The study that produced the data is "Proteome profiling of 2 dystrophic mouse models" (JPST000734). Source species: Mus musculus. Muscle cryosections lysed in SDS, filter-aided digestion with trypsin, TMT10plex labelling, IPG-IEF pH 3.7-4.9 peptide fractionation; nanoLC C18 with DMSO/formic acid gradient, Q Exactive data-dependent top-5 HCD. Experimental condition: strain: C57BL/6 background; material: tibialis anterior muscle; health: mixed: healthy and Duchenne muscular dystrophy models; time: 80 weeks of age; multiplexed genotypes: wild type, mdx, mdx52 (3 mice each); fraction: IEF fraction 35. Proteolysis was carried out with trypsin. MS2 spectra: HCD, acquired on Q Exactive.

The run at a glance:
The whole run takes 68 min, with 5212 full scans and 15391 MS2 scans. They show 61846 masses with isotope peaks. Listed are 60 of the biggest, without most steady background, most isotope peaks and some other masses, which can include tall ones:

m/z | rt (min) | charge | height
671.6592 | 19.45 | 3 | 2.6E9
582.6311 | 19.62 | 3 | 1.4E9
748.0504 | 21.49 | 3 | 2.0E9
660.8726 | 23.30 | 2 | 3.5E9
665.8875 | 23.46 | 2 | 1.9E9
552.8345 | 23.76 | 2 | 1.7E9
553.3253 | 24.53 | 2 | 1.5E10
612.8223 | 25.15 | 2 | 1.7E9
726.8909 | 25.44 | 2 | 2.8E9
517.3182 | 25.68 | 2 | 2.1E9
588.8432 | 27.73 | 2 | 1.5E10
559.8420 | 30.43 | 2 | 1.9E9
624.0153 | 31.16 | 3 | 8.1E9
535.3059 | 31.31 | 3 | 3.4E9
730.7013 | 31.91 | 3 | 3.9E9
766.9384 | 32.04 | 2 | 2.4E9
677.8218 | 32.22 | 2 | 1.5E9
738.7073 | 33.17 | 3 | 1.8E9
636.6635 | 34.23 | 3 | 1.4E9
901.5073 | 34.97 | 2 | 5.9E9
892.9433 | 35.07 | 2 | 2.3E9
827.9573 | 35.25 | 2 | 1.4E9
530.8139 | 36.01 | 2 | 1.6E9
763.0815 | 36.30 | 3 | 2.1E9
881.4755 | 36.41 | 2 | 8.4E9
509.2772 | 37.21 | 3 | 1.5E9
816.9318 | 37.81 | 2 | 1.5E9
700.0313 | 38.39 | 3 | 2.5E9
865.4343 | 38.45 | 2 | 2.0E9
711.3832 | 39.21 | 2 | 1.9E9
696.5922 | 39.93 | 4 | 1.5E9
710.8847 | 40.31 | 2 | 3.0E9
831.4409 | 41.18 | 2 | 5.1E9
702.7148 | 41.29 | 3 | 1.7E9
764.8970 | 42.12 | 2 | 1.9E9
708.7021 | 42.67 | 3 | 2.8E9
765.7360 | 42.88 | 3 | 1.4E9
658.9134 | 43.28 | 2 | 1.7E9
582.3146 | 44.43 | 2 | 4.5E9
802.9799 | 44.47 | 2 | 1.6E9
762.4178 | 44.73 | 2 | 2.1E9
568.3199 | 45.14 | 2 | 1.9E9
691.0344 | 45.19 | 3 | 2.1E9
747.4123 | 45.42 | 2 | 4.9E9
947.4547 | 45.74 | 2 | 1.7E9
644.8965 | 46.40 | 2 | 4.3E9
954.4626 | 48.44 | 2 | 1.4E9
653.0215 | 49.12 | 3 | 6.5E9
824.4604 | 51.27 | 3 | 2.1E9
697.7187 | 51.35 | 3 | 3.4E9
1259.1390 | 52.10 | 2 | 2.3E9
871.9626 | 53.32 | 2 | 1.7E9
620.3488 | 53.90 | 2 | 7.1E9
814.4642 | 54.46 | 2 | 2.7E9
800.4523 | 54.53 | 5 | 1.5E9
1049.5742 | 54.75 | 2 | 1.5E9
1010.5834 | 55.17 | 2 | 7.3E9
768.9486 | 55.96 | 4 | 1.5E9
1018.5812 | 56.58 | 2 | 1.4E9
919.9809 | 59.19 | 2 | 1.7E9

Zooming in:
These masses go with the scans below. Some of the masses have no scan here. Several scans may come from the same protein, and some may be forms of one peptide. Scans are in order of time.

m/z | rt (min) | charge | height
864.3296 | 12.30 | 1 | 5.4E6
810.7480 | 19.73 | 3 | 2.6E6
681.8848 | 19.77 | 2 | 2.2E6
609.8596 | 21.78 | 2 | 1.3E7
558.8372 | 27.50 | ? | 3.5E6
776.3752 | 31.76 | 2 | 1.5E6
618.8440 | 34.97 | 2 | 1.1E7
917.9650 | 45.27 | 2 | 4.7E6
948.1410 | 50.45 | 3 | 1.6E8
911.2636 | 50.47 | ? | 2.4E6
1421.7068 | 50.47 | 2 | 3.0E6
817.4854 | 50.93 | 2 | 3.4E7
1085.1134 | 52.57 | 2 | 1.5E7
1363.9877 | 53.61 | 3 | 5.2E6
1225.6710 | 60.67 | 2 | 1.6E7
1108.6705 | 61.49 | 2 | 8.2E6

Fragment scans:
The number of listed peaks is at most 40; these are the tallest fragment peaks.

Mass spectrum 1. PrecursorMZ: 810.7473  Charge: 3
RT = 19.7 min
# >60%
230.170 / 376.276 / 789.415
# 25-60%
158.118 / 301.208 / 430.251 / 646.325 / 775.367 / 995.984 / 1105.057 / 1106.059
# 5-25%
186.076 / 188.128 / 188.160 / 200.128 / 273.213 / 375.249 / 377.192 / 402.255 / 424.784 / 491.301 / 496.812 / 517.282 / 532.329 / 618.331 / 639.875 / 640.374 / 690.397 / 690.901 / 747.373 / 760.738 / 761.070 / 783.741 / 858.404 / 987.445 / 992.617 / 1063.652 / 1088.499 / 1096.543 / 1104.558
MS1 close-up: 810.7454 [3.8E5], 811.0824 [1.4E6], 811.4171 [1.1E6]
Peak assignments:
* 376.276 = y_1
* 491.301 = y_2
* 424.784 = y_3++
* 992.617 = y_5
* 496.812 = y_5++
* 1063.652 = y_6
* 532.329 = y_6++
* 639.875 = y_8++
* 690.397 = y_9++
* 301.208 = b_1
* 430.251 = b_2
* 517.282 = b_3
* 646.325 = b_4
* 775.367 = b_5
* 858.404 = b_6-CH4SO
* 987.445 = b_7-CH4SO
* 1088.499 = b_8-CH4SO
* 273.213 = a_1
* 402.255 = a_2
* 618.331 = a_4
* 747.373 = a_5
* 789.415 = prec-CH4SO+++
* 230.170 = intact tag
* 640.374 = y_8++ 13C
* 690.901 = y_9++ 13C
Ranking:
1. [+229.1629]-AESEEM[+15.9949]ETSQAGSK[+229.1629]DK[+229.1629] 0.99
Source protein: Heat shock 70 kDa protein 4 (Hspa4, Q61316)

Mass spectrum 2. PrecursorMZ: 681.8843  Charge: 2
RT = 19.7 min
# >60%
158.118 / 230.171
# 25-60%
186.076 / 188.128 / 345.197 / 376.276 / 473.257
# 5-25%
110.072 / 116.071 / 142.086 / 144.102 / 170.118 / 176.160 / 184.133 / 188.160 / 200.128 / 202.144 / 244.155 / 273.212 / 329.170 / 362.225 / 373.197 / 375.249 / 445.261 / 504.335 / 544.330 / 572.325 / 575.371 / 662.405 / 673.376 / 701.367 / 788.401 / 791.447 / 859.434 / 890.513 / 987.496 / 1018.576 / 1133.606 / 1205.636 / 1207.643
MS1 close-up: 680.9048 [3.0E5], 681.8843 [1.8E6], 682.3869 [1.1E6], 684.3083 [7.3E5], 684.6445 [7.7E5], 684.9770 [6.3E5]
Peak assignments:
* 376.276 = y_1
* 504.335 = y_2
* 575.371 = y_3
* 662.405 = y_4
* 791.447 = y_5
* 890.513 = y_6
* 1018.576 = y_7
* 345.197 = b_1
* 473.257 = b_2
* 572.325 = b_3
* 701.367 = b_4
* 788.401 = b_5
* 859.434 = b_6
* 987.496 = b_7
* 445.261 = a_2
* 544.330 = a_3
* 673.376 = prec-NH3++
* 230.171 = intact tag
Ranking:
1. [+229.1629]-DQVESAQK[+229.1629] 0.99
Source protein: Lymphatic vessel endothelial hyaluronic acid receptor 1 (Lyve1, Q8BHC0)

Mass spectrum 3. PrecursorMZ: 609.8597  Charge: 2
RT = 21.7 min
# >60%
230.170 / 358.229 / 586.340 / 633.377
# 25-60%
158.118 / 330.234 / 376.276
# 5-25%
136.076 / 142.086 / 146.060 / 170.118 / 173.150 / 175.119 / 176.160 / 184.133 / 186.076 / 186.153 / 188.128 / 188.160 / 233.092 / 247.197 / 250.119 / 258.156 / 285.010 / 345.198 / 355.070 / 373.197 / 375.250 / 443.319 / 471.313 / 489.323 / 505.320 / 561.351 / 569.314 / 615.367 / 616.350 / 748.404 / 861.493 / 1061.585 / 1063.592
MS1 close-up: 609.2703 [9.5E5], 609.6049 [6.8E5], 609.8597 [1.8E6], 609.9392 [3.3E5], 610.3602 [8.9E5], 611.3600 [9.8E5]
Peak assignments:
* 376.276 = y_1
* 748.404 = y_5
* 861.493 = y_6
* 358.229 = b_1
* 471.313 = b_2
* 330.234 = a_1
* 443.319 = a_2
* 230.170 = intact tag
Ranking:
1. [+229.1629]-QLS[-18.0106]ESSK[+229.1629] 0.20
2. [+229.1629]-QIS[-18.0106]ESSK[+229.1629] 0.20
3. [+229.1629]-QLSES[-18.0106]SK[+229.1629] 0.20
4. [+229.1629]-QLSESS[-18.0106]K[+229.1629] 0.20
Source protein: C2 domain-containing protein 2 (C2cd2, E9Q3C1)

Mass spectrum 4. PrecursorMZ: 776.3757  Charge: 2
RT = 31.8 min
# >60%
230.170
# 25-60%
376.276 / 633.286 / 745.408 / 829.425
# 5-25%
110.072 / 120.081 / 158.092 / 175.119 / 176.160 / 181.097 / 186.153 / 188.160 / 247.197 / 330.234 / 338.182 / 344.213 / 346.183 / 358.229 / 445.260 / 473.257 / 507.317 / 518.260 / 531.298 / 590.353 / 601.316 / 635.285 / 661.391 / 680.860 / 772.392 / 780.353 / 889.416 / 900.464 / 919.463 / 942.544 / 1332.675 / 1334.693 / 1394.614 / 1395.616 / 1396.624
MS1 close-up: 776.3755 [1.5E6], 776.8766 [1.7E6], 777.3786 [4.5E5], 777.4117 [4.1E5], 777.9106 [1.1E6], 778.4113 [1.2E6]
Peak assignments:
* 175.119 = y_1
* 346.183 = y_3
* 772.392 = y_7
* 919.463 = y_8
* 358.229 = b_1
* 518.260 = b_2
* 633.286 = b_3
* 780.353 = b_4
* 158.092 = y_1-NH3
* 330.234 = a_1
* 120.081 = imm(F)
* 230.170 = intact tag
Ranking:
1. [+229.1629]-QC[+57.0215]DFPTVENGR 0.99
Source protein: Coagulation factor XIII B chain (F13b, Q07968)

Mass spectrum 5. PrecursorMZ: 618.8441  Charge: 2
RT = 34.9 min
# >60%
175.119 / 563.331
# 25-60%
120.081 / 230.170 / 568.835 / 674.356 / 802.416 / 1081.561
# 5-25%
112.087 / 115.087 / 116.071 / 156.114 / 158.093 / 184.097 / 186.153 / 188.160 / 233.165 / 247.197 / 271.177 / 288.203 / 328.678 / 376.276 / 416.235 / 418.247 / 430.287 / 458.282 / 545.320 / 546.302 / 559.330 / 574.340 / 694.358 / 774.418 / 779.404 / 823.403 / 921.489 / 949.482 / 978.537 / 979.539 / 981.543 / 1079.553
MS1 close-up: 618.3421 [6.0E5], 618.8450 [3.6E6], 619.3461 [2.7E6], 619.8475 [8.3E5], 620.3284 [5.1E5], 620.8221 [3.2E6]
Peak assignments:
* 175.119 = y_1
* 288.203 = y_2
* 563.331 = y_4
* 779.404 = y_6
* 458.282 = b_1
* 559.330 = b_2
* 674.356 = b_3
* 802.416 = b_4
* 949.482 = b_5
* 158.093 = y_1-NH3
* 271.177 = y_2-NH3
* 418.247 = y_3-NH3
* 545.320 = y_4-H2O
* 546.302 = y_4-NH3
* 430.287 = a_1
* 774.418 = a_4
* 921.489 = a_5
* 112.087 = imm(R-NH3)
* 120.081 = imm(F)
* 230.170 = intact tag
Ranking:
1. [+229.1629]-K[+100.0160]TDQFLR 0.90
Source protein: Ubiquinone biosynthesis protein COQ9, mitochondrial (Coq9, Q8K1Z0)

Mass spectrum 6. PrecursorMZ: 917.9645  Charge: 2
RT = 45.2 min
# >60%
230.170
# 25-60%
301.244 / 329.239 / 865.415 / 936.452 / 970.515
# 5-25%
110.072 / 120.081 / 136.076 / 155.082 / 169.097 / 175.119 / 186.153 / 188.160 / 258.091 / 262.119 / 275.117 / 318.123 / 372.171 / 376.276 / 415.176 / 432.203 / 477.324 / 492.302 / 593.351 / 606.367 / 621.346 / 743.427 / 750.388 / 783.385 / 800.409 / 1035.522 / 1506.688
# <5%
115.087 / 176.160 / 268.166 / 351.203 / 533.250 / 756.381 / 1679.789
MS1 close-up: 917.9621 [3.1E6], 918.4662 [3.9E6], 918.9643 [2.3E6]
Peak assignments:
* 175.119 = y_1
* 432.203 = y_3
* 533.250 = y_4
* 800.409 = y_7
* 970.515 = y_9
* 1506.688 = y_13
* 329.239 = b_1
* 492.302 = b_2
* 621.346 = b_3
* 750.388 = b_4
* 865.415 = b_5
* 936.452 = b_6
* 1035.522 = b_7
* 318.123 = y_2-NH3
* 415.176 = y_3-NH3
* 783.385 = y_7-NH3
* 301.244 = a_1
* 593.351 = a_3
* 155.082 = internal PG
* 258.091 = internal PC[+57.0215]
* 268.166 = internal AVP
* 136.076 = imm(Y)
* 230.170 = intact tag
Ranking:
1. [+229.1629]-VYEEDAVPGLTPC[+57.0215]R 0.99
Source protein: Cytochrome b-c1 complex subunit 1, mitochondrial (Uqcrc1, Q9CZ13)

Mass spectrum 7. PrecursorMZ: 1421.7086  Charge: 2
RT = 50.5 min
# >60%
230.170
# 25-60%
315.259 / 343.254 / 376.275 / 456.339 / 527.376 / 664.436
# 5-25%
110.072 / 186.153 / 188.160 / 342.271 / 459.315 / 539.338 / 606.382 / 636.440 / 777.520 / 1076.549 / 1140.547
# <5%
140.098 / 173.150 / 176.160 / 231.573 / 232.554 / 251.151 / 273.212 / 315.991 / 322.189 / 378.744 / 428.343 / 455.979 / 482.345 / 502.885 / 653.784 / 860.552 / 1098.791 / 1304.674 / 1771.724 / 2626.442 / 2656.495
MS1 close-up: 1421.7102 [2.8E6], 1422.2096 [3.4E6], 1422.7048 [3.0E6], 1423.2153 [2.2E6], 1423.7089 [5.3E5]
Peak assignments:
* 376.275 = y_1
* 1140.547 = y_7
* 343.254 = b_1
* 456.339 = b_2
* 527.376 = b_3
* 664.436 = b_4
* 777.520 = b_5
* 459.315 = y_2-CH4SO
* 606.382 = y_3-CH4SO
* 1076.549 = y_7-CH4SO
* 860.552 = b_6-H2O
* 315.259 = a_1
* 428.343 = a_2
* 636.440 = a_4
* 251.151 = internal HL
* 322.189 = internal LAH
* 110.072 = imm(H)
* 230.170 = intact tag
Ranking:
1. [+229.1629]-ILAHLTGTEFM[+15.9949]QDPDEEFM[+15.9949]K[+229.1629] 0.90
Source protein: PDZ and LIM domain protein 7 (Pdlim7, Q3TJD7)

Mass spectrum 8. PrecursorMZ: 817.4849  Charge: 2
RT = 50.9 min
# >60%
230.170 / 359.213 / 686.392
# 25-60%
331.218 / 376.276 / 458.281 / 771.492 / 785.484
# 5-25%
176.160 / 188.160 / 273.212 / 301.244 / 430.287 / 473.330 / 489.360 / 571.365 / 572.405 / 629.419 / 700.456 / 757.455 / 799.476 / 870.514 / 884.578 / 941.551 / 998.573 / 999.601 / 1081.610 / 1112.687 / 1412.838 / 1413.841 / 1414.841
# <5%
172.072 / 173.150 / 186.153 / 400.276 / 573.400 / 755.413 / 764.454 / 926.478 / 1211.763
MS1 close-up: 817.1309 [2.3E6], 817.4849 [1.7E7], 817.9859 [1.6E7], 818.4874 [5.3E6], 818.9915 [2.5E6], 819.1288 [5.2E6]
Peak assignments:
* 376.276 = y_1
* 489.360 = y_2
* 764.454 = y_5
* 359.213 = b_1
* 458.281 = b_2
* 571.365 = b_3
* 686.392 = b_4
* 799.476 = b_5
* 870.514 = b_6
* 941.551 = b_7
* 998.573 = b_8
* 629.419 = y_4-CH4SO
* 700.456 = y_5-CH4SO
* 771.492 = y_6-CH4SO
* 884.578 = y_7-CH4SO
* 999.601 = y_8-CH4SO
* 1112.687 = y_9-CH4SO
* 1211.763 = y_10-CH4SO
* 1081.610 = b_9-CH4SO
* 331.218 = a_1
* 430.287 = a_2
* 785.484 = prec-CH4SO++
* 230.170 = intact tag
Ranking:
1. [+229.1629]-EVLDIAAGM[+15.9949]IK[+229.1629] 0.99
Source protein: Methionine aminopeptidase 1 (Metap1, Q8BP48)

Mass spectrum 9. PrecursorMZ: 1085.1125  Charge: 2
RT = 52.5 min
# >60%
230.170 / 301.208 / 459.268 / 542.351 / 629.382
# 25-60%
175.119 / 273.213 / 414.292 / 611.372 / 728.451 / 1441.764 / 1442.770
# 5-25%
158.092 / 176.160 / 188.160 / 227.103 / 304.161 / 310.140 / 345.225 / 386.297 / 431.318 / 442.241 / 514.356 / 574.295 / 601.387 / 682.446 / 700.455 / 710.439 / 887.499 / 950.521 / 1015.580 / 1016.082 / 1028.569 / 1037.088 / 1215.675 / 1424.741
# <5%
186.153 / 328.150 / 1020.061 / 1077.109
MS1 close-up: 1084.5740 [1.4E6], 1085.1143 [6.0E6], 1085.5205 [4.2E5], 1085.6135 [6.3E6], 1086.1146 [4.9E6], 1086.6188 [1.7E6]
Peak assignments:
* 175.119 = y_1
* 345.225 = y_3
* 459.268 = y_4
* 574.295 = y_5
* 887.499 = y_8
* 1215.675 = y_11
* 1441.764 = y_13
* 301.208 = b_1
* 414.292 = b_2
* 542.351 = b_3
* 629.382 = b_4
* 728.451 = b_5
* 158.092 = y_1-NH3
* 442.241 = y_4-NH3
* 1424.741 = y_13-NH3
* 611.372 = b_4-H2O
* 710.439 = b_5-H2O
* 273.213 = a_1
* 386.297 = a_2
* 514.356 = a_3
* 601.387 = a_4
* 700.455 = a_5
* 227.103 = internal PE
* 310.140 = internal PET-H2O
* 328.150 = internal PET
* 230.170 = intact tag
* 1442.770 = y_13 13C
Ranking:
1. [+229.1629]-ALQSVPETQVSILDNGLR 0.99
Source protein: Cytochrome b-c1 complex subunit 1, mitochondrial (Uqcrc1, Q9CZ13)

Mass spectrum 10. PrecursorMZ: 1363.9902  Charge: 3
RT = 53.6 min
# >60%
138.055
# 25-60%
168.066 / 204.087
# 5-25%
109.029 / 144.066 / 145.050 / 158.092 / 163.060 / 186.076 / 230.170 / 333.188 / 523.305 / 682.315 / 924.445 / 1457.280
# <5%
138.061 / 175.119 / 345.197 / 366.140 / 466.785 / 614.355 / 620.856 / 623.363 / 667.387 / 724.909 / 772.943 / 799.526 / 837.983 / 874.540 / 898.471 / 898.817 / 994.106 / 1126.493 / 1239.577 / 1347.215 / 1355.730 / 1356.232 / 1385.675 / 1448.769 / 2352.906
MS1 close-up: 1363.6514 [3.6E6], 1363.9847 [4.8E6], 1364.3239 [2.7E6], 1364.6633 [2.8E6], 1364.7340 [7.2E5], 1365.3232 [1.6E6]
Peak assignments:
* 175.119 = y_1
* 333.188 = y_3
* 682.315 = y_6
* 924.445 = y_8
* 1126.493 = y_10
* 1239.577 = y_11
* 523.305 = b_5++
* 623.363 = b_7++
* 158.092 = y_1-NH3
* 614.355 = b_7-H2O++
* 138.055 = ox HexNAc fragment
* 144.066 = ox HexNAc fragment
* 168.066 = ox HexNAc-2H2O
* 186.076 = ox HexNAc-H2O
* 204.087 = ox HexNAc
* 366.140 = ox HexHexNAc
* 1355.730 = Y0++
* 1457.280 = Y1++
* 230.170 = intact tag
* 1356.232 = Y0++ 13C
Ranking:
1. [+229.1629]-EK[+229.1629]TNN[+1378.4757]ISILLSDLEFSDTGR picked at isotope +1 0.90
Source protein: Sodium channel regulatory subunit beta-4 (Scn4b, Q7M729)

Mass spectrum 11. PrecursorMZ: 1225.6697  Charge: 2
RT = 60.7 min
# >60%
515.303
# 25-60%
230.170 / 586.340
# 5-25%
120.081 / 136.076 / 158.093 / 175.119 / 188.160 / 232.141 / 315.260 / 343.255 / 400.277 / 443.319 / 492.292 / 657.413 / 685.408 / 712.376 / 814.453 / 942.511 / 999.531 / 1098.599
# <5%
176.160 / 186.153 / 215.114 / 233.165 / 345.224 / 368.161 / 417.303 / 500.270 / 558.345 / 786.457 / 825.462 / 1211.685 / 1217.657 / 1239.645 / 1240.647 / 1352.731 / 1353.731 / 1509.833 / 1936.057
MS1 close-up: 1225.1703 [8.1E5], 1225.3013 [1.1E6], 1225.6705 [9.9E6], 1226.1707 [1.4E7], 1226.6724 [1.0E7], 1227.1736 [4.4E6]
Peak assignments:
* 175.119 = y_1
* 232.141 = y_2
* 345.224 = y_3
* 492.292 = y_4
* 712.376 = y_6
* 825.462 = y_7
* 1239.645 = y_11
* 1352.731 = y_12
* 343.255 = b_1
* 400.277 = b_2
* 515.303 = b_3
* 586.340 = b_4
* 685.408 = b_5
* 814.453 = b_6
* 942.511 = b_7
* 999.531 = b_8
* 1098.599 = b_9
* 1211.685 = b_10
* 158.093 = y_1-NH3
* 215.114 = y_2-NH3
* 315.260 = a_1
* 558.345 = a_4
* 657.413 = a_5
* 786.457 = a_6
* 368.161 = internal GYF
* 120.081 = imm(F)
* 136.076 = imm(Y)
* 230.170 = intact tag
* 1240.647 = y_11 13C
* 1353.731 = y_12 13C
Ranking:
1. [+229.1629]-LGDAVEQGVINNSVLGYFIGR 0.99
Source protein: Glycine--tRNA ligase (Gars1, Q9CZD3)

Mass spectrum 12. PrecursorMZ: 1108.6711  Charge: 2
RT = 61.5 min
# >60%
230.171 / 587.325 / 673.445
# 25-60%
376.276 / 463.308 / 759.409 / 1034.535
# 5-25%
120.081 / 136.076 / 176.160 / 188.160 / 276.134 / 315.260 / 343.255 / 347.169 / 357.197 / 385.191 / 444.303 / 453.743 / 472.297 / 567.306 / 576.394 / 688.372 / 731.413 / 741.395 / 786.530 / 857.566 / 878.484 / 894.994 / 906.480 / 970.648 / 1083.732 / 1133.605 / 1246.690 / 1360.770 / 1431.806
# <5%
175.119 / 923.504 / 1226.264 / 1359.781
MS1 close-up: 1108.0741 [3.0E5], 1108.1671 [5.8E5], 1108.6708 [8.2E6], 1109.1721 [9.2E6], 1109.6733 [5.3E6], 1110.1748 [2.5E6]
Peak assignments:
* 376.276 = y_1
* 463.308 = y_2
* 576.394 = y_3
* 673.445 = y_4
* 786.530 = y_5
* 857.566 = y_6
* 970.648 = y_7
* 1083.732 = y_8
* 343.255 = b_1
* 472.297 = b_2
* 587.325 = b_3
* 688.372 = b_4
* 759.409 = b_5
* 906.480 = b_6
* 1034.535 = b_7
* 1133.605 = b_8
* 1246.690 = b_9
* 1359.781 = b_10
* 741.395 = b_5-H2O
* 315.260 = a_1
* 444.303 = a_2
* 731.413 = a_5
* 878.484 = a_6
* 276.134 = internal FQ
* 347.169 = internal AFQ
* 120.081 = imm(F)
* 230.171 = intact tag
Ranking:
1. [+229.1629]-LEDTAFQVLLALPLSK[+229.1629] 0.99
Source protein: Leucine-rich PPR motif-containing protein, mitochondrial (Lrpprc, Q6PB66)

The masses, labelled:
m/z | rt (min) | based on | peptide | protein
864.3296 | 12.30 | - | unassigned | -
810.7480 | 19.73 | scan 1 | [+229.1629]-AESEEM[+15.9949]ETSQAGSK[+229.1629]DK[+229.1629] | Hspa4
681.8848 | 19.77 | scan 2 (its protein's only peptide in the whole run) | [+229.1629]-DQVESAQK[+229.1629] | Lyve1 (rests on one peptide)
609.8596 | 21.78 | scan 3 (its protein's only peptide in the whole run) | [+229.1629]-QLS[-18.0106]ESSK[+229.1629] (site uncertain) | C2cd2 (rests on one peptide)
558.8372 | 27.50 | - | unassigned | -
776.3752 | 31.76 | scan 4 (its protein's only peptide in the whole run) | [+229.1629]-QC[+57.0215]DFPTVENGR | F13b (rests on one peptide)
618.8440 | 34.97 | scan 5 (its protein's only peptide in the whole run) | [+229.1629]-K[+100.0160]TDQFLR | Coq9 (rests on one peptide)
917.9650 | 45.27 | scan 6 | [+229.1629]-VYEEDAVPGLTPC[+57.0215]R | Uqcrc1
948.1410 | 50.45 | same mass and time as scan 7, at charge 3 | [+229.1629]-ILAHLTGTEFM[+15.9949]QDPDEEFM[+15.9949]K[+229.1629] | Pdlim7
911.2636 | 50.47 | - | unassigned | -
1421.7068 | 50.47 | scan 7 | [+229.1629]-ILAHLTGTEFM[+15.9949]QDPDEEFM[+15.9949]K[+229.1629] | Pdlim7
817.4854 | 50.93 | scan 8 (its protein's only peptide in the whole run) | [+229.1629]-EVLDIAAGM[+15.9949]IK[+229.1629] | Metap1 (rests on one peptide)
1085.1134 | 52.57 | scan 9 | [+229.1629]-ALQSVPETQVSILDNGLR | Uqcrc1
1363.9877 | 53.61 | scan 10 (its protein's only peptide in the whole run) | [+229.1629]-EK[+229.1629]TNN[+1378.4757]ISILLSDLEFSDTGR picked at isotope +1 | Scn4b (rests on one peptide)
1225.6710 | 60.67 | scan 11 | [+229.1629]-LGDAVEQGVINNSVLGYFIGR | Gars1
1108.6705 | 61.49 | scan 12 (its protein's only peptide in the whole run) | [+229.1629]-LEDTAFQVLLALPLSK[+229.1629] | Lrpprc (rests on one peptide)

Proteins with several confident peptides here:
- Scans 6 and 9: 2 peptides of Cytochrome b-c1 complex subunit 1, mitochondrial (Uqcrc1, Q9CZ13). These scans cover residues 41-58 and 256-269 of its 480 residues.